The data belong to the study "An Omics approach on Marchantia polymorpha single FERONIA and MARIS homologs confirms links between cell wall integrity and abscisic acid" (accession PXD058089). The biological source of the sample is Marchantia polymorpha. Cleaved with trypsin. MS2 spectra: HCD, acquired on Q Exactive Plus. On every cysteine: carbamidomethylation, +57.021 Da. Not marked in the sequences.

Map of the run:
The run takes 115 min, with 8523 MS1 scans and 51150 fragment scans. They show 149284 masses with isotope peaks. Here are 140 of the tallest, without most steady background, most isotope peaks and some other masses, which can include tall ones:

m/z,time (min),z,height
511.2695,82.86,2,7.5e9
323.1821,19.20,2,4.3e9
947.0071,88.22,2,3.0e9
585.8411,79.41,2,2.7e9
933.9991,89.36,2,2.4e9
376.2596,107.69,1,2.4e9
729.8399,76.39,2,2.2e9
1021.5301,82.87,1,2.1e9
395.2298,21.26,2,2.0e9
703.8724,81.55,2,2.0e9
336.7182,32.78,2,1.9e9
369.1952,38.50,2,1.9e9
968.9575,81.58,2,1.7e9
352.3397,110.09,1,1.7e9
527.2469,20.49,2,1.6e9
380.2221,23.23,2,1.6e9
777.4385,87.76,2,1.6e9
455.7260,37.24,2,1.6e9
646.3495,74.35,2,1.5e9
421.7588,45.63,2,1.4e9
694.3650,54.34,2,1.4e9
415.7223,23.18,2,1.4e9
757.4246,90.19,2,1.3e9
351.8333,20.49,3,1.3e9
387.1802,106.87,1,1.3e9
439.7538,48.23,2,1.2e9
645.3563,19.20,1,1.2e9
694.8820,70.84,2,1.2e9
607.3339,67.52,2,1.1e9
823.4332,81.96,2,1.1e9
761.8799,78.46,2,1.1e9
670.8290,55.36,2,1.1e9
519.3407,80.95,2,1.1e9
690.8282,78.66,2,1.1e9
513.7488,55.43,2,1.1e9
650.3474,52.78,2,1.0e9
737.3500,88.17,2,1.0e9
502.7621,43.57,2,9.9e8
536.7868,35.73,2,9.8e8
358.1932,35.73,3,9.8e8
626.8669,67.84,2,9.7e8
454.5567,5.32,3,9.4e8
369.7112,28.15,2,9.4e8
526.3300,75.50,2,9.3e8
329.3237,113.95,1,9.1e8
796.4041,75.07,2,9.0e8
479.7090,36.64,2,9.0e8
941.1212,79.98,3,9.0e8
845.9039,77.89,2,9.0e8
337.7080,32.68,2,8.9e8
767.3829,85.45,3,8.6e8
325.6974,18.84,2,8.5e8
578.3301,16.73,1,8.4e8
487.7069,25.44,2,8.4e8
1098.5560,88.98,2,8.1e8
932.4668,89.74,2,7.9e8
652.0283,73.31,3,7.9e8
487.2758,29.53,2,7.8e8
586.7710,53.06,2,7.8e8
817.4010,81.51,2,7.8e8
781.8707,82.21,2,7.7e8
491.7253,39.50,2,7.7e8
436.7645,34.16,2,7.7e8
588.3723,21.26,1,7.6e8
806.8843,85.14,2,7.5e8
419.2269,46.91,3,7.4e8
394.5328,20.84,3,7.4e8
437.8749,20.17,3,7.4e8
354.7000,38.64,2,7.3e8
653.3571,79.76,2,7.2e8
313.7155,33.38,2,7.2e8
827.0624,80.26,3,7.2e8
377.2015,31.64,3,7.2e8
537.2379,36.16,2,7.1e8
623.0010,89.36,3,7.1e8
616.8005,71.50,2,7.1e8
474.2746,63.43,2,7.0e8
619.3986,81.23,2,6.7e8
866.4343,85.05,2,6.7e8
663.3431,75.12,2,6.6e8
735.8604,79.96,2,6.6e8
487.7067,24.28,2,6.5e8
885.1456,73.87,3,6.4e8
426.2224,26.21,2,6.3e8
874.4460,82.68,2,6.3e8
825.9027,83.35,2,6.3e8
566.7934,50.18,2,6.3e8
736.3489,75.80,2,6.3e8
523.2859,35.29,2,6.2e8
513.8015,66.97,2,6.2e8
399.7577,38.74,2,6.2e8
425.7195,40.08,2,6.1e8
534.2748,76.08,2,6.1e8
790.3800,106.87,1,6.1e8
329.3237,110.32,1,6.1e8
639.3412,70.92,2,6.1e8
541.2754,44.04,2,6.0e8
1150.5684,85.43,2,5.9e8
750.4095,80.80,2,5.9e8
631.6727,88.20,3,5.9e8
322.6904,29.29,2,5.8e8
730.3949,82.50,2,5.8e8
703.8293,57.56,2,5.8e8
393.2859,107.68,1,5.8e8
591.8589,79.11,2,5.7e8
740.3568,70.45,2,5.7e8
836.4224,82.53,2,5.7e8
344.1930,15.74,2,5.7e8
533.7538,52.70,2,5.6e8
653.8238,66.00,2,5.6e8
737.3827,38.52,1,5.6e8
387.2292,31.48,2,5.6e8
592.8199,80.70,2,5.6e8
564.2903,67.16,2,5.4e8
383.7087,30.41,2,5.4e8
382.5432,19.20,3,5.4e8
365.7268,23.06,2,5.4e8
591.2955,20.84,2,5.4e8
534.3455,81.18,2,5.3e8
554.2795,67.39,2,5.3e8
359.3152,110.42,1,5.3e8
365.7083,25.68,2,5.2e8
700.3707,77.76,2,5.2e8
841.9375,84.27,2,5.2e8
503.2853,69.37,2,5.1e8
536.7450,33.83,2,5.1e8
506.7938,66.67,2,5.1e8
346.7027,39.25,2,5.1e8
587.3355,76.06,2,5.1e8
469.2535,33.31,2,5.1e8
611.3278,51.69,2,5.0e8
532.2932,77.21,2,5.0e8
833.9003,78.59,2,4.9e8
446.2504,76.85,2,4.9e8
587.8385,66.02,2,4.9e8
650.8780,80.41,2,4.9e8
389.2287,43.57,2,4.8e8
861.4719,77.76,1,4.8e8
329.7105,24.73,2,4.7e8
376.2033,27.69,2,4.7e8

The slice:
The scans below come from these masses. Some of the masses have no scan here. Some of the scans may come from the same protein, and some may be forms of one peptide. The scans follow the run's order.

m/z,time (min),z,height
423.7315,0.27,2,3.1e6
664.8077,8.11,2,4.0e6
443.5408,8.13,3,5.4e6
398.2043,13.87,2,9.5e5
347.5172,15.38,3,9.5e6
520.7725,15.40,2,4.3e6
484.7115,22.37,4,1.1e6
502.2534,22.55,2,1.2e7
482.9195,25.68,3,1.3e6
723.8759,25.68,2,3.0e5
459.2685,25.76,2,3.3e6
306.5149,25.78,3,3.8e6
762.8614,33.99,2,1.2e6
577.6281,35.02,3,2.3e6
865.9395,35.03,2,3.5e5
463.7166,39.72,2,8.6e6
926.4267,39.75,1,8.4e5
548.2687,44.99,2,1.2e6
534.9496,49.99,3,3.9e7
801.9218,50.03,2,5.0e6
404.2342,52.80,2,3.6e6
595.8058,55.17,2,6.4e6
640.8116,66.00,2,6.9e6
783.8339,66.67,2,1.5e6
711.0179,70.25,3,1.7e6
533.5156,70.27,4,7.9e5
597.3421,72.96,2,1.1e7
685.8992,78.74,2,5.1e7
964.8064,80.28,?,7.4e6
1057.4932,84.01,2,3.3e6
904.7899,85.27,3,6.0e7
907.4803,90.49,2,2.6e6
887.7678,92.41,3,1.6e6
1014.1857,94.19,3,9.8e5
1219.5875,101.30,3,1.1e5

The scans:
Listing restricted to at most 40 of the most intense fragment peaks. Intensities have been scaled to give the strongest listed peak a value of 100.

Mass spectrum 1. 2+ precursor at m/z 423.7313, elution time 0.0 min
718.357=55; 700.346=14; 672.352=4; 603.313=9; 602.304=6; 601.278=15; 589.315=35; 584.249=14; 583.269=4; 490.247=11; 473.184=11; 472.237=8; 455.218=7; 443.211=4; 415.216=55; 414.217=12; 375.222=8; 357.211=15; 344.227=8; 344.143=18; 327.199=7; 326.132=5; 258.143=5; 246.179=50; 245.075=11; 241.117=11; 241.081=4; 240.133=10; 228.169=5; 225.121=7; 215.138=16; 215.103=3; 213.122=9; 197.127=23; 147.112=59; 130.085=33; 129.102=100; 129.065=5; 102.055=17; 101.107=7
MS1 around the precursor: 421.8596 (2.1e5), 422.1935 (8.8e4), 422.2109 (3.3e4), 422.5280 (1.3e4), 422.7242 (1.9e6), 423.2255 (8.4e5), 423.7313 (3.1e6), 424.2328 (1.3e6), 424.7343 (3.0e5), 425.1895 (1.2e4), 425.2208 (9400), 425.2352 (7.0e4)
Fragment matches: {"147.112": "y1", "246.179": "y2", "375.222": "y3", "490.247": "y4", "589.315": "y5", "718.357": "y6", "258.143": "b2", "357.211": "b3", "472.237": "b4", "601.278": "b5", "700.346": "b6", "129.102": "y1-H2O", "130.085": "y1-NH3", "228.169": "y2-H2O", "240.133": "b2-H2O", "241.117": "b2-NH3", "583.269": "b5-H2O", "584.249": "b5-NH3", "101.107": "a1", "672.352": "a6", "415.216": "p-NH3^2+", "215.103": "internal-VD", "245.075": "internal-DE", "326.132": "internal-EVD-H2O", "344.143": "internal-EVD", "443.211": "internal-VDEV", "473.184": "internal-EVDE", "102.055": "immonium E"}
Match: KEVDEVK
Est. probability: 99%
Source protein: Coatomer subunit alpha (AXG93_3671s1210, A0A176WJ72)

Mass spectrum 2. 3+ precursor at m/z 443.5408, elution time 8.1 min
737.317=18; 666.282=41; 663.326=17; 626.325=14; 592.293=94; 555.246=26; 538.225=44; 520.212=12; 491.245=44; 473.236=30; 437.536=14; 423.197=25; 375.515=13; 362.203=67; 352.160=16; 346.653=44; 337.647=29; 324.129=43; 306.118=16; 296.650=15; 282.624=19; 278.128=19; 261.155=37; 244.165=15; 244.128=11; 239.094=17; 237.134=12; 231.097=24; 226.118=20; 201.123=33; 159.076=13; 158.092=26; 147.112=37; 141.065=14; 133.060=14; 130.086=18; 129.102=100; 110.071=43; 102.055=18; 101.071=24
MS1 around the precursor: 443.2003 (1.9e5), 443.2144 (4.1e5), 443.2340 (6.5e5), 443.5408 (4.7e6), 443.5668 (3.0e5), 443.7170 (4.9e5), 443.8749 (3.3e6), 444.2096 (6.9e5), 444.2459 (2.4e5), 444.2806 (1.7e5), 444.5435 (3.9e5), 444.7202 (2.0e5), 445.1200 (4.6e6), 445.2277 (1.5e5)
Fragment matches: {"147.112": "y1", "261.155": "y2", "362.203": "y3", "491.245": "y4", "592.293": "y5", "296.650": "y5^2+", "663.326": "y6", "324.129": "b3", "423.197": "b4", "538.225": "b5", "666.282": "b6", "737.317": "b7", "129.102": "y1-H2O", "130.086": "y1-NH3", "244.128": "y2-NH3", "473.236": "y4-H2O", "306.118": "b3-H2O", "520.212": "b5-H2O", "159.076": "a2", "437.536": "p-H2O^3+", "231.097": "internal-TE", "237.134": "internal-HV", "352.160": "internal-HVD", "101.071": "immonium Q", "102.055": "immonium E", "110.071": "immonium H"}
Match: GEHVDQATETNK
Est. probability: 99%
Source protein: leucine--tRNA ligase (Mp_3g22600, A0AAF6B3N6)

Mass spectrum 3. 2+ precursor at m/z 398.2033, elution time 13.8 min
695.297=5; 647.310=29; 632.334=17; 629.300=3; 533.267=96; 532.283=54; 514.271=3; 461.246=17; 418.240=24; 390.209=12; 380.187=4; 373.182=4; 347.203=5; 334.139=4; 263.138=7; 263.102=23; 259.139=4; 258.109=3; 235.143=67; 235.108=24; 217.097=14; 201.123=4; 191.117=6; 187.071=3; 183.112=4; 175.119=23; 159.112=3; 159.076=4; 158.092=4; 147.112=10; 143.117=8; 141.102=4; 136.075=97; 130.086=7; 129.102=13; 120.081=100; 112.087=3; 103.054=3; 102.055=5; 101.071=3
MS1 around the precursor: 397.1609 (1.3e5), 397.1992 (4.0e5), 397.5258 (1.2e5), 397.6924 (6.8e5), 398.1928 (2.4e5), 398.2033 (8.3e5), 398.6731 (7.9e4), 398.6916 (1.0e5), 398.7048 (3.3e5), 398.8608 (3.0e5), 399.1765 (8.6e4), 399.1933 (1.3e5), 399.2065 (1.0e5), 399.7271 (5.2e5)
Fragment matches: {"175.119": "y1", "347.203": "y3", "418.240": "y4", "533.267": "y5", "632.334": "y6", "263.138": "b2", "158.092": "y1-NH3", "259.139": "y2-NH3", "235.143": "a2", "159.076": "internal-DA-CO", "187.071": "internal-DA", "258.109": "internal-DAA", "112.087": "immonium R-NH3", "136.075": "immonium Y"}
Match: YVDAATR
Est. probability: 99%
Source protein: leucine--tRNA ligase (Mp_3g22600, A0AAF6B3N6)

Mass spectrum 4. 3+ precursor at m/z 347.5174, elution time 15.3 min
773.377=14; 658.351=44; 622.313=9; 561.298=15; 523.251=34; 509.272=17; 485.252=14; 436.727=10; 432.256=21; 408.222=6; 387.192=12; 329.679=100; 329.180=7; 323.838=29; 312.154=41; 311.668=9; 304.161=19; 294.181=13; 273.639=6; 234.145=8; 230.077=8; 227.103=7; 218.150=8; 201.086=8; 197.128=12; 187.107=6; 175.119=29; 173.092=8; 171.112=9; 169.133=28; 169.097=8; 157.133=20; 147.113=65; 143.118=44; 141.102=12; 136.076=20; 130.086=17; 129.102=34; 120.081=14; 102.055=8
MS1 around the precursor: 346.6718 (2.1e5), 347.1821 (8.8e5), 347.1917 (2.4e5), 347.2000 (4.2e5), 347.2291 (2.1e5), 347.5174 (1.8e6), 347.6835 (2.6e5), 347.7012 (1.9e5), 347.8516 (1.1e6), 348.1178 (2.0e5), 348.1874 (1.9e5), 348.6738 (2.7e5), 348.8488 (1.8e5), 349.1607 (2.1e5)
Fragment matches: {"175.119": "y1", "304.161": "y2", "432.256": "y3", "561.298": "y4", "658.351": "y5", "329.679": "y5^2+", "773.377": "y6", "387.192": "y6^2+", "436.727": "y7^2+", "485.252": "y8^2+", "323.838": "y8^3+", "169.097": "b2", "141.102": "a2", "312.154": "internal-PVD", "102.055": "immonium E"}
Match: APVDPEKER
Est. probability: 99%
Source protein: leucine--tRNA ligase (Mp_3g22600, A0AAF6B3N6)

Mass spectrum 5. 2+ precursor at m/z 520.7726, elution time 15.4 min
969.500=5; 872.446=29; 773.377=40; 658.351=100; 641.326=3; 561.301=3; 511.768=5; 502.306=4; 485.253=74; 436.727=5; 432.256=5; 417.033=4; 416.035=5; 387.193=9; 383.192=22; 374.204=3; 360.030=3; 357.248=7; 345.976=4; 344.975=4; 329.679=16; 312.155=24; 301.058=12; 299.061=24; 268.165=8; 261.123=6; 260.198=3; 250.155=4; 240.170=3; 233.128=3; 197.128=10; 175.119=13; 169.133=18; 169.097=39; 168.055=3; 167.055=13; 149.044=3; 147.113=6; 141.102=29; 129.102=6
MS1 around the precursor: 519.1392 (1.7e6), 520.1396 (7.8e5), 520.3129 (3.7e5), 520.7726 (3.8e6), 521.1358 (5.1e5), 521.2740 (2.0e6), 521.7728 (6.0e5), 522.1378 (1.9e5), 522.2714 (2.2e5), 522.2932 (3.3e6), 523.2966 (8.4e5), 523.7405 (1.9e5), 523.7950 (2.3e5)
Same neutral mass as scan 4, at another charge and at about the same time. Shared peaks include scan 4's y3, y4, y5, y5^2+, y6, y6^2+, y7^2+ and y8^2+.
Fragment matches: {"175.119": "y1", "432.256": "y3", "561.301": "y4", "658.351": "y5", "329.679": "y5^2+", "773.377": "y6", "387.193": "y6^2+", "872.446": "y7", "436.727": "y7^2+", "969.500": "y8", "485.253": "y8^2+", "169.097": "b2", "268.165": "b3", "383.192": "b4", "641.326": "y5-NH3", "250.155": "b3-H2O", "141.102": "a2", "240.170": "a3", "511.768": "p-H2O^2+", "169.133": "internal-PV-CO", "197.128": "internal-PV", "312.155": "internal-PVD"}
Match: APVDPEKER
Est. probability: 99%
Source protein: leucine--tRNA ligase (Mp_3g22600, A0AAF6B3N6)

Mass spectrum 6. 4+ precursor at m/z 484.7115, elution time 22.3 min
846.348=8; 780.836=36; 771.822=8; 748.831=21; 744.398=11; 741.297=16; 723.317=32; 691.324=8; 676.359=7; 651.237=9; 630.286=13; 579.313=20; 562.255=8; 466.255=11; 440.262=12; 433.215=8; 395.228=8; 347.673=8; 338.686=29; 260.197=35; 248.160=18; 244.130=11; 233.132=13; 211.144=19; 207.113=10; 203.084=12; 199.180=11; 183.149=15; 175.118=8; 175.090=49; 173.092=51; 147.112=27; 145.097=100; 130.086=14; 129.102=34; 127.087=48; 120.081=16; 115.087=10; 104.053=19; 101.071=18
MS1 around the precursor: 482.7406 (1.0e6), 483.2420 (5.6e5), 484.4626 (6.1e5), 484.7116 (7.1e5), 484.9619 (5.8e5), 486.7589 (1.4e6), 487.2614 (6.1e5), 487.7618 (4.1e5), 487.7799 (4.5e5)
Fragment matches: {"147.112": "y1", "260.197": "y2", "630.286": "y11^2+", "723.317": "y13^2+", "780.836": "y14^2+", "846.348": "y15^2+", "173.092": "b2", "244.130": "b3", "129.102": "y1-H2O", "130.086": "y1-NH3", "691.324": "y13-CH4SO^2+", "748.831": "y14-CH4SO^2+", "771.822": "y14-H2O^2+", "145.097": "a2", "175.090": "internal-AM-CO", "203.084": "internal-AM", "104.053": "immonium M"}
Match: TAAMDGEDGHDANM[Oxidation]KDIK at M+1
Est. probability: 85%
Source protein: ABC transporter domain-containing protein (AXG93_4343s1270, A0A176VU79)

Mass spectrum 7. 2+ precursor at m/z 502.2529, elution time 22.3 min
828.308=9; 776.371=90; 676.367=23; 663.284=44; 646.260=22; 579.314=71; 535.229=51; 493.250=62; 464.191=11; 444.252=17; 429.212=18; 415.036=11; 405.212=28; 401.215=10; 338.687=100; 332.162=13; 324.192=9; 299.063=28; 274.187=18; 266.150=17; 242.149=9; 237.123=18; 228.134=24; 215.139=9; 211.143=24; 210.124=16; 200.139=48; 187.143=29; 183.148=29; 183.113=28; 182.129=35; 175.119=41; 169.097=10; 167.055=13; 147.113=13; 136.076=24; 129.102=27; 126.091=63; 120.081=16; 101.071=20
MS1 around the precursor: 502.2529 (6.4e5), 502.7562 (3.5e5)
Fragment matches: {"175.119": "y1", "464.191": "y3", "535.229": "y4", "663.284": "y5", "776.371": "y6", "228.134": "b2", "646.260": "y5-NH3", "210.124": "b2-H2O", "324.192": "b3-NH3", "101.071": "a1", "200.139": "a2", "493.250": "p-H2O^2+"}
Match: QVLQACER
Est. probability: 99%
Source protein: Coatomer subunit alpha (AXG93_3671s1210, A0A176WJ72)

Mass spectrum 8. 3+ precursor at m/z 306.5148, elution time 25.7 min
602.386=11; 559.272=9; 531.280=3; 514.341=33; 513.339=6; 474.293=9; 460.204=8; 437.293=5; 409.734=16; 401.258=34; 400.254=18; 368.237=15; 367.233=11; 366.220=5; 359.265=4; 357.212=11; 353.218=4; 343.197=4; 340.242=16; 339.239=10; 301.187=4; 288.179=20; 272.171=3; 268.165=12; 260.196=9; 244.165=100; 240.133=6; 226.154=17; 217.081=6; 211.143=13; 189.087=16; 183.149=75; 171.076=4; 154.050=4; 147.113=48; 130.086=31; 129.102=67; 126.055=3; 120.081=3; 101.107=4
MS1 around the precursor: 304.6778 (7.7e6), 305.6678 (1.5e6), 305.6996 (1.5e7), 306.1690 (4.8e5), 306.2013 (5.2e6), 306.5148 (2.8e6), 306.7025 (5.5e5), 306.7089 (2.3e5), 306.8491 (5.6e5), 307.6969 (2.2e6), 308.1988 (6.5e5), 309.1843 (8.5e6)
Fragment matches: {"147.113": "y1", "260.196": "y2", "359.265": "y3", "474.293": "y4", "602.386": "y5", "366.220": "y6^2+", "409.734": "y7^2+", "559.272": "b5", "129.102": "y1-H2O", "130.086": "y1-NH3", "357.212": "y6-H2O^2+", "531.280": "a5", "343.197": "internal-KDV", "460.204": "internal-SEKD", "101.107": "immonium K"}
Match: VSEKDVLK
Est. probability: 99%
Source protein: leucine--tRNA ligase (Mp_3g22600, A0AAF6B3N6)

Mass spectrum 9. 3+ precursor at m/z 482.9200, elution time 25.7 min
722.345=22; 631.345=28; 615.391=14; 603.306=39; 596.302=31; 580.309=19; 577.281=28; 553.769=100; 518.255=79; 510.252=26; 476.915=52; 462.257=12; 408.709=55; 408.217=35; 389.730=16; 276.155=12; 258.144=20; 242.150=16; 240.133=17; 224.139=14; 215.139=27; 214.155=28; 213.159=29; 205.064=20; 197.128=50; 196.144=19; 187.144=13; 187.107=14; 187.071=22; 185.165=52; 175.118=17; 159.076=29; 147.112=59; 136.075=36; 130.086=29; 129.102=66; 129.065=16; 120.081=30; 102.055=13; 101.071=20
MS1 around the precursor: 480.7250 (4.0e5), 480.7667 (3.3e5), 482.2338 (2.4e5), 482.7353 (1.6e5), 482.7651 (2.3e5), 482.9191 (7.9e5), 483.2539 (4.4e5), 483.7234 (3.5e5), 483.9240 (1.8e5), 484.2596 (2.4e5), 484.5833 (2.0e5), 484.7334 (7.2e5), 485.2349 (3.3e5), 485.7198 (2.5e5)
Fragment matches: {"147.112": "y1", "276.155": "y2", "462.257": "y4", "577.281": "y5", "510.252": "y9^2+", "553.769": "y10^2+", "603.306": "y11^2+", "242.150": "b2", "129.102": "y1-H2O", "130.086": "y1-NH3", "258.144": "y2-H2O", "408.217": "y7-H2O^2+", "408.709": "y7-NH3^2+", "224.139": "b2-H2O", "596.302": "b6-H2O", "101.071": "a1", "214.155": "a2", "476.915": "p-H2O^3+", "159.076": "internal-SA", "185.165": "internal-IV-CO", "187.071": "internal-AD", "187.107": "internal-VS", "213.159": "internal-IV", "102.055": "immonium E"}
Match: QIVSADQKDSVEK
Est. probability: 99%
Source protein: leucine--tRNA ligase (Mp_3g22600, A0AAF6B3N6)

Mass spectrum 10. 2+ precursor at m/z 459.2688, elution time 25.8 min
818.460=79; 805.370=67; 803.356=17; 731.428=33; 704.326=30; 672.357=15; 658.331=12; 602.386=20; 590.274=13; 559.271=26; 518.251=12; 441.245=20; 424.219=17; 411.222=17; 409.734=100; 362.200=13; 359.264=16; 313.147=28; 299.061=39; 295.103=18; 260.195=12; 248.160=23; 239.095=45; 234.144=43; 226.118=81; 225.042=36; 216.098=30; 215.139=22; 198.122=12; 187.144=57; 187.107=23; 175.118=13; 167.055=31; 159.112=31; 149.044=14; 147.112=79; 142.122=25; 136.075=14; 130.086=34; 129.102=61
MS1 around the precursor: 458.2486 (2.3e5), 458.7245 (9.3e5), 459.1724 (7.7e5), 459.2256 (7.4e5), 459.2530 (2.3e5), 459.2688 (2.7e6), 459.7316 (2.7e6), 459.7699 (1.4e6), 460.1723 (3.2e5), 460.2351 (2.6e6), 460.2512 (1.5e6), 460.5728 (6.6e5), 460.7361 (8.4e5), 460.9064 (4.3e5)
Same neutral mass as scan 8, at another charge and at about the same time. Recurring here: scan 8's b5, y1, y2, y3, y5 and y7^2+.
Fragment matches: {"147.112": "y1", "260.195": "y2", "359.264": "y3", "602.386": "y5", "731.428": "y6", "818.460": "y7", "409.734": "y7^2+", "187.107": "b2", "559.271": "b5", "129.102": "y1-H2O", "130.086": "y1-NH3", "159.112": "a2"}
Match: VSEKDVLK
Est. probability: 99%
Source protein: leucine--tRNA ligase (Mp_3g22600, A0AAF6B3N6)

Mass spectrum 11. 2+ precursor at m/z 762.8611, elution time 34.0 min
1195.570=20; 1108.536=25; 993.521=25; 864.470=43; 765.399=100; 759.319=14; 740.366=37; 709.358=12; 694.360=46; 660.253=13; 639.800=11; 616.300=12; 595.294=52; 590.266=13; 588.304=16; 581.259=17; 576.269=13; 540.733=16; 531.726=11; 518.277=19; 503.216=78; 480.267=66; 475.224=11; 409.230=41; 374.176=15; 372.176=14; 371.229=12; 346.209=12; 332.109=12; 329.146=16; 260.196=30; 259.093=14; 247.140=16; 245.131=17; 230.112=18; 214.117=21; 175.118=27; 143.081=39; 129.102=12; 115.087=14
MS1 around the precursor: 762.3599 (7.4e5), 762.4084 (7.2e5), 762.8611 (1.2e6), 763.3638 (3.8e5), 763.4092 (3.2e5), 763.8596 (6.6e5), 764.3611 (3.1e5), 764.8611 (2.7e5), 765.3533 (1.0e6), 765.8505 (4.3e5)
Fragment matches: {"175.118": "y1", "409.230": "y3", "480.267": "y4", "595.294": "y5", "694.360": "y6", "765.399": "y7", "864.470": "y8", "993.521": "y9", "1108.536": "y10", "1195.570": "y11", "143.081": "b2", "214.117": "b3", "329.146": "b4", "660.253": "b7", "759.319": "b8", "115.087": "a2", "332.109": "internal-SDE"}
Match: AAADSDEVAVDAPHR at M+1
Est. probability: 99%
Source protein: ABC transporter domain-containing protein (AXG93_4343s1270, A0A176VU79)

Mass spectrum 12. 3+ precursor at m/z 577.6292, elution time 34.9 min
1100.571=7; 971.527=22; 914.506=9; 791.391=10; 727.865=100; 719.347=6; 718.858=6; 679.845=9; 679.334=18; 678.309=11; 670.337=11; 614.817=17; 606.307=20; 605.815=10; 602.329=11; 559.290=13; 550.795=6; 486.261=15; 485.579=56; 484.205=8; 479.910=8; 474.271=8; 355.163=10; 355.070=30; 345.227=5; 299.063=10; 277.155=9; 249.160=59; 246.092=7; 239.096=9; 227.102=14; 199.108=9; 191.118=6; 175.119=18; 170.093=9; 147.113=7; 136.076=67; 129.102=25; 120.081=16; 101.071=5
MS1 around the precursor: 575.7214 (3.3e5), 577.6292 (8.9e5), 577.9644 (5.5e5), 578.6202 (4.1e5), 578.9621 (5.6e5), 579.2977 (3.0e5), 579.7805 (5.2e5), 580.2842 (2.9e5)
Fragment matches: {"175.119": "y1", "345.227": "y3", "474.271": "y4", "602.329": "y5", "914.506": "y8", "971.527": "y9", "486.261": "y9^2+", "1100.571": "y10", "550.795": "y10^2+", "614.817": "y11^2+", "679.334": "y12^2+", "727.865": "y13^2+", "485.579": "y13^3+", "277.155": "b2", "605.815": "y11-H2O^2+", "606.307": "y11-NH3^2+", "670.337": "y12-H2O^2+", "718.858": "y13-H2O^2+", "719.347": "y13-NH3^2+", "249.160": "a2", "199.108": "internal-PE-CO", "227.102": "internal-PE", "355.163": "internal-PEQ", "484.205": "internal-PEQE", "101.071": "immonium Q", "136.076": "immonium Y"}
Match: LYPEQEGPSKQEAVR
Est. probability: 99%
Source protein: ABC transporter domain-containing protein (AXG93_4343s1270, A0A176VU79)

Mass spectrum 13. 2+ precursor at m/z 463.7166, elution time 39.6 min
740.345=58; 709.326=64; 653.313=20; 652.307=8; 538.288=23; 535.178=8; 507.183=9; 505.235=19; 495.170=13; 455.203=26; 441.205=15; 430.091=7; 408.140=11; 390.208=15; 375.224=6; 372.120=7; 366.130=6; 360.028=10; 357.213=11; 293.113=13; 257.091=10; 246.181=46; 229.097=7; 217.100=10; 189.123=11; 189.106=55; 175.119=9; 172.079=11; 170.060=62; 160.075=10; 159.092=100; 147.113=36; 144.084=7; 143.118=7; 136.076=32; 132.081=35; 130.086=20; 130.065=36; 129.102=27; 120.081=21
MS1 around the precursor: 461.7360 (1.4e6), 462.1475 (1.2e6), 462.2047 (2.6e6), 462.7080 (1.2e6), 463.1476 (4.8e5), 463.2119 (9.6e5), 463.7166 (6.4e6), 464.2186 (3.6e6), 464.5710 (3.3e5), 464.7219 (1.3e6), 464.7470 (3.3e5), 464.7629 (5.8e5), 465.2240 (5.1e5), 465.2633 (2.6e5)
Fragment matches: {"147.113": "y1", "246.181": "y2", "375.224": "y3", "538.288": "y4", "653.313": "y5", "740.345": "y6", "129.102": "y1-H2O", "130.086": "y1-NH3", "357.213": "y3-H2O", "455.203": "p-NH3^2+", "293.113": "internal-YE", "366.130": "internal-SDY", "408.140": "internal-DYE", "495.170": "internal-SDYE", "136.076": "immonium Y", "159.092": "immonium W"}
Match: WSDYEVK
Est. probability: 99%
Source protein: ABC transporter domain-containing protein (AXG93_4343s1270, A0A176VU79)

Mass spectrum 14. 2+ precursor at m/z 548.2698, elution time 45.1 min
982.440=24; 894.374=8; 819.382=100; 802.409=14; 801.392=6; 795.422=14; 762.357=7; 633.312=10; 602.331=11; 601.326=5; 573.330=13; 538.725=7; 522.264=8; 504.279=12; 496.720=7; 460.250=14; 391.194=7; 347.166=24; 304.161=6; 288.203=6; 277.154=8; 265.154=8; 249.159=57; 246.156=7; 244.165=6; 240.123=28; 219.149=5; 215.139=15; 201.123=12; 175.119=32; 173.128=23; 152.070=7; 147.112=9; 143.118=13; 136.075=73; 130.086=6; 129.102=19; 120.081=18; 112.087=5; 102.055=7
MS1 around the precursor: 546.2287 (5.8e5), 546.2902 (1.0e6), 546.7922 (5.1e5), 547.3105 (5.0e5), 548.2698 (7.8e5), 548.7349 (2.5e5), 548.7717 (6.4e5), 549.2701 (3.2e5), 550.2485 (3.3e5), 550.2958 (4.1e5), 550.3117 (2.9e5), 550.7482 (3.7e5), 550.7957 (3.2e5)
Fragment matches: {"175.119": "y1", "304.161": "y2", "391.194": "y3", "504.279": "y4", "633.312": "y5", "762.357": "y6", "819.382": "y7", "982.440": "y8", "277.154": "b2", "249.159": "a2", "173.128": "internal-LS-CO", "201.123": "internal-LS", "102.055": "immonium E", "112.087": "immonium R-NH3", "136.075": "immonium Y"}
Match: LYGEELSER
Est. probability: 99%
Source protein: Phytochromobilin synthase (AXG93_3384s1380, A0A176WFH9)

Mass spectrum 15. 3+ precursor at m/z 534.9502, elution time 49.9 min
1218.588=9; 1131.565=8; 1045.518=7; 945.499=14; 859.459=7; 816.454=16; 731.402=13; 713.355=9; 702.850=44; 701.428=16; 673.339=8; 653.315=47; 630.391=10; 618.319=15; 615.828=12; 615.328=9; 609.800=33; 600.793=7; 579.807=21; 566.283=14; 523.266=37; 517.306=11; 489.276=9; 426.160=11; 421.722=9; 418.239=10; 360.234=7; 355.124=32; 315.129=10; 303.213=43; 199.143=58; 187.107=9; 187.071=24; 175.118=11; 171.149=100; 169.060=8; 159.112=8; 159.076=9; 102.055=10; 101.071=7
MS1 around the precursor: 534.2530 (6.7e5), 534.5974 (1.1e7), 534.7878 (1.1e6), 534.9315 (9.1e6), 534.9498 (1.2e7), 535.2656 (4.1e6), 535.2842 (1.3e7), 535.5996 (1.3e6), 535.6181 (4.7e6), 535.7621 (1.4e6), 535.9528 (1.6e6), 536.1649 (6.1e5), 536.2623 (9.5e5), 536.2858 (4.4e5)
Fragment matches: {"175.118": "y1", "303.213": "y2", "418.239": "y3", "517.306": "y4", "630.391": "y5", "701.428": "y6", "816.454": "y7", "945.499": "y8", "1131.565": "y10", "566.283": "y10^2+", "1218.588": "y11", "609.800": "y11^2+", "653.315": "y12^2+", "702.850": "y13^2+", "199.143": "b2", "600.793": "y11-H2O^2+", "171.149": "a2", "159.112": "internal-VS-CO", "187.107": "internal-VS", "102.055": "immonium E"}
Match: VVVSSGEEDALVDKR
Est. probability: 99%
Source protein: leucine--tRNA ligase (Mp_3g22600, A0AAF6B3N6)
Further peaks fit a co-eluting peptide: EGADALGEQLEEGRK, charge 3, m/z 534.60; its peaks: b2 187.071, y3 360.234, y4 489.276, y5 618.319, y6 731.402, y7 859.459, y9 1045.518

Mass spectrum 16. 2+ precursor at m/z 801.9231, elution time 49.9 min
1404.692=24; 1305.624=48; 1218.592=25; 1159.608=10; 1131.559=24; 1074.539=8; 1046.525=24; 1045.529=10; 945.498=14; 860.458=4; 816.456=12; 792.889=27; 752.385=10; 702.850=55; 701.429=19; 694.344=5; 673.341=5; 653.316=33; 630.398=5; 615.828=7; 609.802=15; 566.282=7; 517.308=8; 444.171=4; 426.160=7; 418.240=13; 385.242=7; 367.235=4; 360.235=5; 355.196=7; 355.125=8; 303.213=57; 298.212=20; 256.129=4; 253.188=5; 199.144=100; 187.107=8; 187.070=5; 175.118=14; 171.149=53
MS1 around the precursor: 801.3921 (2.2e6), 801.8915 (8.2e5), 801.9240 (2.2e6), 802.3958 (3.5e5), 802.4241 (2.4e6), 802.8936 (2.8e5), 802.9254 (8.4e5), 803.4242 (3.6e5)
Same neutral mass as scan 15, in a different charge state and at about the same time. Shared peaks include scan 15's y7, y8, y10, y10^2+, y11, y11^2+, y12^2+ and y13^2+.
Fragment matches: {"175.118": "y1", "303.213": "y2", "418.240": "y3", "517.308": "y4", "630.398": "y5", "701.429": "y6", "816.456": "y7", "945.498": "y8", "1074.539": "y9", "1131.559": "y10", "566.282": "y10^2+", "1218.592": "y11", "609.802": "y11^2+", "1305.624": "y12", "653.316": "y12^2+", "1404.692": "y13", "702.850": "y13^2+", "752.385": "y14^2+", "199.144": "b2", "298.212": "b3", "385.242": "b4", "367.235": "b4-H2O", "171.149": "a2", "187.070": "internal-GE", "187.107": "internal-VS"}
Match: VVVSSGEEDALVDKR
Est. probability: 99%
Source protein: leucine--tRNA ligase (Mp_3g22600, A0AAF6B3N6)

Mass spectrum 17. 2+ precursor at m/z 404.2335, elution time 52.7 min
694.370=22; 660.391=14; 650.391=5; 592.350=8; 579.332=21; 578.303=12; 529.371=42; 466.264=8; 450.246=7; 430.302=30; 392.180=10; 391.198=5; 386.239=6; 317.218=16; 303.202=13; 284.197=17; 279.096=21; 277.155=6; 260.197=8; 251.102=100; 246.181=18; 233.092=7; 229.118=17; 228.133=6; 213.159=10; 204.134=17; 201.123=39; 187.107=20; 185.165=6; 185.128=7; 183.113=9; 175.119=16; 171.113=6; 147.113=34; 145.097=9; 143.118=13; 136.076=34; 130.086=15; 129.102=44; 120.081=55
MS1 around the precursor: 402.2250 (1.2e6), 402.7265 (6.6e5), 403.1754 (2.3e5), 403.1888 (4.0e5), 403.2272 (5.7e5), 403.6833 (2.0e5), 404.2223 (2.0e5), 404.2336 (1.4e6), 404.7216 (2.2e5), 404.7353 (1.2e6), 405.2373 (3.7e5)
Fragment matches: {"147.113": "y1", "246.181": "y2", "317.218": "y3", "430.302": "y4", "529.371": "y5", "279.096": "b2", "129.102": "y1-H2O", "130.086": "y1-NH3", "251.102": "a2", "143.118": "internal-AV-CO", "171.113": "internal-AV", "185.128": "internal-LA", "185.165": "internal-VL-CO", "213.159": "internal-VL", "284.197": "internal-VLA", "136.076": "immonium Y"}
Match: DYVLAVK
Est. probability: 99%
Source protein: Coatomer subunit alpha (AXG93_3671s1210, A0A176WJ72)

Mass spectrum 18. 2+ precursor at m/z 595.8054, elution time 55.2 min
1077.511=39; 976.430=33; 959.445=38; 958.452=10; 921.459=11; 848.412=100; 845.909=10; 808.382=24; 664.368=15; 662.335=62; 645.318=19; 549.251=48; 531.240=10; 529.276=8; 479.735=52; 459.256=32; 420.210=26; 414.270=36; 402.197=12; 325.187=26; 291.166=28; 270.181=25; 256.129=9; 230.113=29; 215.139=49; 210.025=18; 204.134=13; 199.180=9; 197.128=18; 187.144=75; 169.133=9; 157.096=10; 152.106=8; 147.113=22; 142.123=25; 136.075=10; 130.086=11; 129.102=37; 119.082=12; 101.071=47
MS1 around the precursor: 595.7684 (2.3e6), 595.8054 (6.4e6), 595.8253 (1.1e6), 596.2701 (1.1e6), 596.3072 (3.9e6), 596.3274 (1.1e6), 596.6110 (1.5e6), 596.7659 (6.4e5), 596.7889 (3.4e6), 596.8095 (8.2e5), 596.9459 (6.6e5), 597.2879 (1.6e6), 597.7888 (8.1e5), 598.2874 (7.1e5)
Fragment matches: {"147.113": "y1", "204.134": "y2", "291.166": "y3", "420.210": "y4", "549.251": "y5", "662.335": "y6", "848.412": "y7", "1077.511": "y9", "215.139": "b2", "529.276": "b4", "129.102": "y1-H2O", "130.086": "y1-NH3", "402.197": "y4-H2O", "531.240": "y5-H2O", "958.452": "y8-H2O", "959.445": "y8-NH3", "479.735": "y8-H2O^2+", "197.128": "b2-H2O", "325.187": "b3-H2O", "187.144": "a2", "230.113": "internal-TQ", "101.071": "immonium Q"}
Match: ITQWLEESGK
Est. probability: 99%
Source protein: leucine--tRNA ligase (Mp_3g22600, A0AAF6B3N6)
Further peaks fit a co-eluting peptide: GVILYGEPGTGK, charge 2, m/z 595.82; its peaks: b2 157.096, b3 270.181, y5 459.256, y7 645.318, y8 808.382

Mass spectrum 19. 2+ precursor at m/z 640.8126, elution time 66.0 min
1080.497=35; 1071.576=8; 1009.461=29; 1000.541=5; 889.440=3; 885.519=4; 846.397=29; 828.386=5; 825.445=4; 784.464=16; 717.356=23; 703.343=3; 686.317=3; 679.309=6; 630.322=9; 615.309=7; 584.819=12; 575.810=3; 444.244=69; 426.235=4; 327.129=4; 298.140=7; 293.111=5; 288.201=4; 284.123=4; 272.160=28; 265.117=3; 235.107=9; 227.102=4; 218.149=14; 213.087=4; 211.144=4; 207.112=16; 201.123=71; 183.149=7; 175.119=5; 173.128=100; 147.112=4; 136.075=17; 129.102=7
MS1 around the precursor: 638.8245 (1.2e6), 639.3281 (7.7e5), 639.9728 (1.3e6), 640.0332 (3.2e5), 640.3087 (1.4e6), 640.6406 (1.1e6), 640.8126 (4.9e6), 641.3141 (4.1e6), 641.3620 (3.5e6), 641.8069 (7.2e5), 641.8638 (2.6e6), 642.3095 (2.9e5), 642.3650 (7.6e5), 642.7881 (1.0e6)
Fragment matches: {"147.112": "y1", "218.149": "y2", "444.244": "y4", "630.322": "y5", "717.356": "y6", "846.397": "y7", "1009.461": "y8", "1080.497": "y9", "201.123": "b2", "272.160": "b3", "129.102": "y1-H2O", "426.235": "y4-H2O", "828.386": "y7-H2O", "173.128": "a2", "207.112": "internal-AY-CO", "227.102": "internal-PE", "235.107": "internal-AY", "265.117": "internal-YE-CO", "293.111": "internal-YE", "298.140": "internal-PEA", "136.075": "immonium Y"}
Match: SLAYESWPEAK
Est. probability: 99%
Source protein: leucine--tRNA ligase (Mp_3g22600, A0AAF6B3N6)
Further peaks fit a co-eluting peptide: LPADTPLLTGQR, charge 2, m/z 641.36; its peaks: y1 175.119, b2 211.144, y7 784.464, y8 885.519, y9 1000.541, y10 1071.576

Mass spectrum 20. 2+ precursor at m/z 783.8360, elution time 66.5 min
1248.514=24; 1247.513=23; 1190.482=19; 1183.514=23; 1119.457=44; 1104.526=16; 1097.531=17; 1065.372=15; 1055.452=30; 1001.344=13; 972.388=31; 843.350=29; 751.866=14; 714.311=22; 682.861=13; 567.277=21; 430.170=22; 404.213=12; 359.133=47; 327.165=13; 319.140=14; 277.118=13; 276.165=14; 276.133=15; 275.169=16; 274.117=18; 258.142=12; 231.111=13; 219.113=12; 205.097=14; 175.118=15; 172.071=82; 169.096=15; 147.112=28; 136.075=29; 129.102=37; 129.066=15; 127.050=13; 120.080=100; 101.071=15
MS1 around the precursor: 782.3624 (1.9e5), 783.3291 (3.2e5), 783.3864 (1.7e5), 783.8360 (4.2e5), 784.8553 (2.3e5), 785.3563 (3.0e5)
Fragment matches: {"147.112": "y1", "275.169": "y2", "404.213": "y3", "567.277": "y4", "714.311": "y5", "843.350": "y6", "972.388": "y7", "1119.457": "y8", "1190.482": "y9", "1247.513": "y10", "172.071": "b2", "319.140": "b3", "129.102": "y1-H2O", "258.142": "y2-NH3", "1183.514": "y10-CH4SO", "359.133": "b4-NH3", "430.170": "b5-NH3", "129.066": "internal-GA", "205.097": "internal-FG", "219.113": "internal-AF", "276.133": "internal-FGA", "277.118": "internal-FE", "101.071": "immonium Q", "120.080": "immonium F", "136.075": "immonium Y", "1248.514": "y10 isotope"}
Match: GNFGAFEEM[Oxidation]YEQK at M+1
Est. probability: 99%
Source protein: ABC transporter domain-containing protein (AXG93_4343s1270, A0A176VU79)

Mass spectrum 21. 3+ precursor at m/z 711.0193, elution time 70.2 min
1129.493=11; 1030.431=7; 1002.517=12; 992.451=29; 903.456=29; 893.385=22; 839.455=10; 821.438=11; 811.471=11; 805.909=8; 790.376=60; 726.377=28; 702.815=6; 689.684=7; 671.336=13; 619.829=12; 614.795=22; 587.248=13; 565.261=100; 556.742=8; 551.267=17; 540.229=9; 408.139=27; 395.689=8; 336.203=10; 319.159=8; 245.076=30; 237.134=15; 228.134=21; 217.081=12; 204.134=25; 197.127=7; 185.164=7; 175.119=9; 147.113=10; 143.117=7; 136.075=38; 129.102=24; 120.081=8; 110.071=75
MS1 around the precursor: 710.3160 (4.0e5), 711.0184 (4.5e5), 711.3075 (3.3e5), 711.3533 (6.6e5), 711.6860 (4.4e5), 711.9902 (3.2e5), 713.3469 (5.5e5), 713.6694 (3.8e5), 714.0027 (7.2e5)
Fragment matches: {"147.113": "y1", "204.134": "y2", "319.159": "y3", "790.376": "y7", "395.689": "y7^2+", "903.456": "y8", "1002.517": "y9", "619.829": "y11^2+", "805.909": "y14^2+", "245.076": "b2", "408.139": "b3", "893.385": "b7", "992.451": "b8", "565.261": "b9^2+", "614.795": "b10^2+", "671.336": "b11^2+", "129.102": "y1-H2O", "726.377": "y7-CH4SO", "839.455": "y8-CH4SO", "556.742": "b9-NH3^2+", "217.081": "a2", "689.684": "p-CH4SO^3+", "197.127": "internal-PV", "228.134": "internal-VQ", "237.134": "internal-VH", "336.203": "internal-VHV", "587.248": "internal-PVQM[Oxidation]N[Deamidated]", "110.071": "immonium H", "136.075": "immonium Y"}
Match: DEYLKEDVHVLPVQM[Oxidation]N[Deamidated]GK
Est. probability: 95%
Source protein: leucine--tRNA ligase (Mp_3g22600, A0AAF6B3N6)

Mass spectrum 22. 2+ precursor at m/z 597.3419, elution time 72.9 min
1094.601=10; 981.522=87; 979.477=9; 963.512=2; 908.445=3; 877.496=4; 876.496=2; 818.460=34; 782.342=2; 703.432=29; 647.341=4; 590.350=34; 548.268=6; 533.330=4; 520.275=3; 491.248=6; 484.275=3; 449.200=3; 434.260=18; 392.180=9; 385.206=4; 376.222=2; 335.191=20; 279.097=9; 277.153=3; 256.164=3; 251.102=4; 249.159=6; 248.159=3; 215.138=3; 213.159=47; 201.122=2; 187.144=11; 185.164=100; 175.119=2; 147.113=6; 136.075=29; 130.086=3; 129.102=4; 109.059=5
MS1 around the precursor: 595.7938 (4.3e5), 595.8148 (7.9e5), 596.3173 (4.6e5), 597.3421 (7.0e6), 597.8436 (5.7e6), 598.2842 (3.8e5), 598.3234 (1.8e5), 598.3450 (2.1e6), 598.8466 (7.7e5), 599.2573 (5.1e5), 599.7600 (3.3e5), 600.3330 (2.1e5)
Fragment matches: {"147.113": "y1", "248.159": "y2", "335.191": "y3", "434.260": "y4", "533.330": "y5", "590.350": "y6", "703.432": "y7", "818.460": "y8", "981.522": "y9", "1094.601": "y10", "213.159": "b2", "376.222": "b3", "491.248": "b4", "129.102": "y1-H2O", "130.086": "y1-NH3", "963.512": "y9-H2O", "185.164": "a2", "249.159": "internal-LY-CO", "251.102": "internal-YD-CO", "256.164": "internal-GVV", "277.153": "internal-LY", "279.097": "internal-YD", "385.206": "internal-DIGV", "392.180": "internal-LYD", "449.200": "internal-YDIG", "136.075": "immonium Y"}
Match: VLYDIGVVSTK
Est. probability: 99%
Source protein: leucine--tRNA ligase (Mp_3g22600, A0AAF6B3N6)

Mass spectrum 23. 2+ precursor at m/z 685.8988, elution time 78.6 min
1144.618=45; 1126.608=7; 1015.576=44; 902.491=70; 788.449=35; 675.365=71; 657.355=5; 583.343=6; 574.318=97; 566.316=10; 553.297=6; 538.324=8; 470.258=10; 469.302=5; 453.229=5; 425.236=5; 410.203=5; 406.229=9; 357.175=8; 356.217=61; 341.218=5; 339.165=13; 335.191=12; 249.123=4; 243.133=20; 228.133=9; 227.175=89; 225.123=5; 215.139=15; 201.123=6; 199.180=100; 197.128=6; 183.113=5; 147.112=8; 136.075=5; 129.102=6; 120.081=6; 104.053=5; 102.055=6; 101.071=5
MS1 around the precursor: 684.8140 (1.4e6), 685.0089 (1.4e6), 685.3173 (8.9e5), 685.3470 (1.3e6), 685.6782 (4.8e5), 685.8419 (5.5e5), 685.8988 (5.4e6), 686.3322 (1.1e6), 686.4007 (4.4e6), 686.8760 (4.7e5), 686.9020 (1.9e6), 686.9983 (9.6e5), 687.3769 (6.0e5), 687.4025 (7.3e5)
Fragment matches: {"147.112": "y1", "335.191": "y3", "406.229": "y4", "574.318": "y6", "675.365": "y7", "788.449": "y8", "902.491": "y9", "1015.576": "y10", "1144.618": "y11", "227.175": "b2", "356.217": "b3", "469.302": "b4", "583.343": "b5", "129.102": "y1-H2O", "657.355": "y7-H2O", "1126.608": "y11-H2O", "566.316": "b5-NH3", "199.180": "a2", "197.128": "internal-LT-H2O", "215.139": "internal-LT", "225.123": "internal-LE-H2O", "228.133": "internal-LN", "243.133": "internal-LE", "339.165": "internal-ELN-H2O", "341.218": "internal-LNL", "357.175": "internal-ELN", "470.258": "internal-LELN", "102.055": "immonium E"}
Match: LLELNLTPAASTK
Est. probability: 99%
Source protein: Coatomer subunit alpha (AXG93_3671s1210, A0A176WJ72)

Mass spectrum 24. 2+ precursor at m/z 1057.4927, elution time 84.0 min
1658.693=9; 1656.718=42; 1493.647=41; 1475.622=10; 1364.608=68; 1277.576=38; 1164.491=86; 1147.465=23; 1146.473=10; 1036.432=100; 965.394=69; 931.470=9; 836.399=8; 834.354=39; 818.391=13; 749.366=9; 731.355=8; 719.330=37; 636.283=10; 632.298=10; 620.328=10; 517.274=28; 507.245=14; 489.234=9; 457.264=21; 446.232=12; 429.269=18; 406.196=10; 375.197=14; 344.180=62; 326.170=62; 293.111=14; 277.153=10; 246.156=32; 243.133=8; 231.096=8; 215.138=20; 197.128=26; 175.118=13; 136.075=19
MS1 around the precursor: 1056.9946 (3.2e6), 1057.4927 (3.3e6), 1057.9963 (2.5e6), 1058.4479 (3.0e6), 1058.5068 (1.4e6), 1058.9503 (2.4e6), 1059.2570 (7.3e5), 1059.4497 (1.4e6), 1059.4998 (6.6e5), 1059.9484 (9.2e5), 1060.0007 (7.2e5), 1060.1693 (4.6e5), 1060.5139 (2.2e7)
Fragment matches: {"175.118": "y1", "246.156": "y2", "375.197": "y3", "446.232": "y4", "517.274": "y5", "632.298": "y6", "719.330": "y7", "834.354": "y8", "965.394": "y9", "1036.432": "y10", "1164.491": "y11", "1277.576": "y12", "1364.608": "y13", "1493.647": "y14", "1656.718": "y15", "215.138": "b2", "344.180": "b3", "457.264": "b4", "620.328": "b5", "749.366": "b6", "836.399": "b7", "1146.473": "y11-H2O", "1147.465": "y11-NH3", "197.128": "b2-H2O", "326.170": "b3-H2O", "731.355": "b6-H2O", "818.391": "b7-H2O", "931.470": "b8-H2O", "429.269": "a4", "231.096": "internal-TE", "243.133": "internal-EI", "277.153": "internal-IY", "293.111": "internal-YE", "406.196": "internal-EIY", "507.245": "internal-TEIY", "136.075": "immonium Y"}
Match: LTEIYESLQAMDSDAAEAR at M+1
Est. probability: 99%
Source protein: ABC transporter domain-containing protein (AXG93_4343s1270, A0A176VU79)

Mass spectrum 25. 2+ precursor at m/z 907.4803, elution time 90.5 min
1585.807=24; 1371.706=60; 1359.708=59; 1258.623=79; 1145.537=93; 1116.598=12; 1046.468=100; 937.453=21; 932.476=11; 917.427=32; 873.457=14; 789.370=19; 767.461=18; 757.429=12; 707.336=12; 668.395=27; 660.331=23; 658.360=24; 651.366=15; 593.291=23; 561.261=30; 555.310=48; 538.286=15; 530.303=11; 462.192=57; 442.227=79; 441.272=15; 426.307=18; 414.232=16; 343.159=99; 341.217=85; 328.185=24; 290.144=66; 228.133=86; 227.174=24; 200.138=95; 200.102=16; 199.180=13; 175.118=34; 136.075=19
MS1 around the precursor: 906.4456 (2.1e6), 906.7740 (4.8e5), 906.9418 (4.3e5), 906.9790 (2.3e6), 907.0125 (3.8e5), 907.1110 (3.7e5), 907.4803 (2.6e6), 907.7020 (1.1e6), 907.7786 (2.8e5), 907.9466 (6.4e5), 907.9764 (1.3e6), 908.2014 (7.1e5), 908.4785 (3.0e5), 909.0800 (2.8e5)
Fragment matches: {"175.118": "y1", "290.144": "y2", "462.192": "y4", "561.261": "y5", "660.331": "y6", "789.370": "y7", "917.427": "y8", "1046.468": "y9", "1145.537": "y10", "1258.623": "y11", "1371.706": "y12", "1585.807": "y14", "228.133": "b2", "343.159": "b3", "442.227": "b4", "555.310": "b5", "668.395": "b6", "767.461": "b7", "538.286": "b5-NH3", "651.366": "b6-NH3", "200.138": "a2", "414.232": "a4", "199.180": "internal-LL-CO", "227.174": "internal-LL", "328.185": "internal-IDV", "441.272": "internal-IDVL"}
Match: NIDVLLVEQEVVGDDR at M+1
Est. probability: 90%
Source protein: ABC transporter domain-containing protein (AXG93_4343s1270, A0A176VU79)

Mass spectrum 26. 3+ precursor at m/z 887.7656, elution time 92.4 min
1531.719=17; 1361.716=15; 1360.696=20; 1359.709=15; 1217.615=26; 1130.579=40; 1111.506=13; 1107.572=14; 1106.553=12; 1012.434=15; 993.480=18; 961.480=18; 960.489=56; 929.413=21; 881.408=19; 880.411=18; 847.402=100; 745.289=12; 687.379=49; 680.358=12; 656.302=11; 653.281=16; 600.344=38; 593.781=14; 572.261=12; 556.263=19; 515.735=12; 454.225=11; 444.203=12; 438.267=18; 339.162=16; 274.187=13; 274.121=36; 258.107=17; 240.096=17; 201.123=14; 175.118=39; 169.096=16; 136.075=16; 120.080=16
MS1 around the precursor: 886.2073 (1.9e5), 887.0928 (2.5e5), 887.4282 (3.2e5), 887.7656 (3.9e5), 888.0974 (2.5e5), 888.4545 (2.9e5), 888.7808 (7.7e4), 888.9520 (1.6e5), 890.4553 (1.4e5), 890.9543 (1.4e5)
Fragment matches: {"175.118": "y1", "274.187": "y2", "600.344": "y5", "687.379": "y6", "847.402": "y7", "960.489": "y8", "1130.579": "y10", "1217.615": "y11", "274.121": "b2", "745.289": "b6", "929.413": "b8", "1111.506": "b10-H2O", "201.123": "internal-TV", "258.107": "internal-ADA", "656.302": "internal-PVCDLA"}
Match: ICPVCDLATVGADASGLLCSPTQVR at M+1
Est. probability: 90%
Source protein: Coatomer subunit alpha (AXG93_3671s1210, A0A176WJ72)

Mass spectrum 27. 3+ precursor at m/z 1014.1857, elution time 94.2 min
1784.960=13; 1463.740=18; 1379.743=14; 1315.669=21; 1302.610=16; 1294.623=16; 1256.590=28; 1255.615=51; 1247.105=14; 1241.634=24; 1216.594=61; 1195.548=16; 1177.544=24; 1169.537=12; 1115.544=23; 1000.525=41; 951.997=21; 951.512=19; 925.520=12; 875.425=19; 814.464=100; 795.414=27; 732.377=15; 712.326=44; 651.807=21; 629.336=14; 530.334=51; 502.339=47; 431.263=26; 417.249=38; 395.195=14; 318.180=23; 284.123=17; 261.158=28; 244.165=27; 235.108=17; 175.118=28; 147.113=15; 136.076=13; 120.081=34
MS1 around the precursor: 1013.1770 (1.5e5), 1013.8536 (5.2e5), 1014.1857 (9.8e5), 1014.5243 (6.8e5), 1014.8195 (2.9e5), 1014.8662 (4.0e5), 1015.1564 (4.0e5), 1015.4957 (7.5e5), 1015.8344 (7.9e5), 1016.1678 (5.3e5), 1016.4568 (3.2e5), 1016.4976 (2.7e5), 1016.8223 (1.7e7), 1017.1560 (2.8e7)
Fragment matches: {"147.113": "y1", "814.464": "y7", "1000.525": "y9", "1115.544": "y10", "1216.594": "y11", "1315.669": "y12", "1255.615": "y24^2+", "261.158": "b2", "417.249": "b4", "530.334": "b5", "1241.634": "b12", "1247.105": "y24-NH3^2+", "502.339": "a5", "284.123": "internal-EGP", "120.081": "immonium F", "136.076": "immonium Y"}
Match: FLVGIPPAEGPYPEGSLVTDGEPSLEQLK at M+1
Est. probability: 90%
Source protein: leucine--tRNA ligase (Mp_3g22600, A0AAF6B3N6)

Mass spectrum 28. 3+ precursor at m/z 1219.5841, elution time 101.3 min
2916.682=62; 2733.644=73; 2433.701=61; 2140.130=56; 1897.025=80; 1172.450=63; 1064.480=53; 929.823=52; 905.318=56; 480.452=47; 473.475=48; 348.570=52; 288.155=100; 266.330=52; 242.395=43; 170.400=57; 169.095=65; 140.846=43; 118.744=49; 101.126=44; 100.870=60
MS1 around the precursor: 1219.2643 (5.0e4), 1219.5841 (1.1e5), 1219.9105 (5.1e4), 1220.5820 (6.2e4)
Fragment matches: -
Match: none found

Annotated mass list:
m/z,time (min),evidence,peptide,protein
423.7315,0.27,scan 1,KEVDEVK,Coatomer subunit alpha (A0A176WJ72)
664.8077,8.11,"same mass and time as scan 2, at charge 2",GEHVDQATETNK,leucine--tRNA ligase (A0AAF6B3N6)
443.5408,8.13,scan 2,GEHVDQATETNK,leucine--tRNA ligase (A0AAF6B3N6)
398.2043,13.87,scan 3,YVDAATR,leucine--tRNA ligase (A0AAF6B3N6)
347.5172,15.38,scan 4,APVDPEKER,leucine--tRNA ligase (A0AAF6B3N6)
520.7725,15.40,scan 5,APVDPEKER,leucine--tRNA ligase (A0AAF6B3N6)
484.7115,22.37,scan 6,TAAMDGEDGHDANM[Oxidation]KDIK at M+1,ABC transporter domain-containing protein (A0A176VU79)
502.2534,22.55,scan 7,QVLQACER,Coatomer subunit alpha (A0A176WJ72)
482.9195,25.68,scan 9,QIVSADQKDSVEK,leucine--tRNA ligase (A0AAF6B3N6)
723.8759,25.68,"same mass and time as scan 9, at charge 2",QIVSADQKDSVEK,leucine--tRNA ligase (A0AAF6B3N6)
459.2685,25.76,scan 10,VSEKDVLK,leucine--tRNA ligase (A0AAF6B3N6)
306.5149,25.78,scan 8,VSEKDVLK,leucine--tRNA ligase (A0AAF6B3N6)
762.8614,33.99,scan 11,AAADSDEVAVDAPHR at M+1,ABC transporter domain-containing protein (A0A176VU79)
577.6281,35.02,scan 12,LYPEQEGPSKQEAVR,ABC transporter domain-containing protein (A0A176VU79)
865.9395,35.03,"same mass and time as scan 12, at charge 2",LYPEQEGPSKQEAVR,ABC transporter domain-containing protein (A0A176VU79)
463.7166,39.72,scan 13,WSDYEVK,ABC transporter domain-containing protein (A0A176VU79)
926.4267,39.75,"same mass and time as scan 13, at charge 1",WSDYEVK,ABC transporter domain-containing protein (A0A176VU79)
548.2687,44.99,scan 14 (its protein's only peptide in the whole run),LYGEELSER,Phytochromobilin synthase (A0A176WFH9) (rests on one peptide)
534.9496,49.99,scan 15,VVVSSGEEDALVDKR,leucine--tRNA ligase (A0AAF6B3N6)
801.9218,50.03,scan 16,VVVSSGEEDALVDKR,leucine--tRNA ligase (A0AAF6B3N6)
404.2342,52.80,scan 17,DYVLAVK,Coatomer subunit alpha (A0A176WJ72)
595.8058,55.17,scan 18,ITQWLEESGK,leucine--tRNA ligase (A0AAF6B3N6)
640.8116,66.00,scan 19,SLAYESWPEAK,leucine--tRNA ligase (A0AAF6B3N6)
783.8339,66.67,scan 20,GNFGAFEEM[Oxidation]YEQK at M+1,ABC transporter domain-containing protein (A0A176VU79)
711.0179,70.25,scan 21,DEYLKEDVHVLPVQM[Oxidation]N[Deamidated]GK,leucine--tRNA ligase (A0AAF6B3N6)
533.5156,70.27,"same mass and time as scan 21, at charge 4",DEYLKEDVHVLPVQM[Oxidation]N[Deamidated]GK,leucine--tRNA ligase (A0AAF6B3N6)
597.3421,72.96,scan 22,VLYDIGVVSTK,leucine--tRNA ligase (A0AAF6B3N6)
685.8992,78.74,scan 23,LLELNLTPAASTK,Coatomer subunit alpha (A0A176WJ72)
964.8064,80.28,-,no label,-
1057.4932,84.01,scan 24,LTEIYESLQAMDSDAAEAR at M+1,ABC transporter domain-containing protein (A0A176VU79)
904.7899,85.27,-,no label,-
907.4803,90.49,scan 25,NIDVLLVEQEVVGDDR at M+1,ABC transporter domain-containing protein (A0A176VU79)
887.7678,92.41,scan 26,ICPVCDLATVGADASGLLCSPTQVR at M+1,Coatomer subunit alpha (A0A176WJ72)
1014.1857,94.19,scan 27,FLVGIPPAEGPYPEGSLVTDGEPSLEQLK at M+1,leucine--tRNA ligase (A0AAF6B3N6)
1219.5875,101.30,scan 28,no label,-

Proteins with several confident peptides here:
- Scans 1, 7, 17, 23 and 26: 5 peptides of Coatomer subunit alpha (AXG93_3671s1210, A0A176WJ72). These scans cover residues 1042-1048, 1056-1062, 1121-1133, 1136-1143 and 1193-1217 of its 1264 residues.
- Scans 2, 3, 4, 5, 8, 9, 10, 15, 16, 18, 19, 21, 22 and 27: 11 peptides of leucine--tRNA ligase (Mp_3g22600, A0AAF6B3N6). These scans cover residues 127-138, 414-433, 504-518, 550-559, 668-676, 704-714, 757-764, 842-870 and 940-968 of its 1019 residues.
- Scans 6, 11, 12, 13, 20, 24 and 25: 7 peptides of ABC transporter domain-containing protein (AXG93_4343s1270, A0A176VU79). These scans cover residues 156-173, 227-242, 287-305, 406-418, 468-489 and 593-607 of its 725 residues.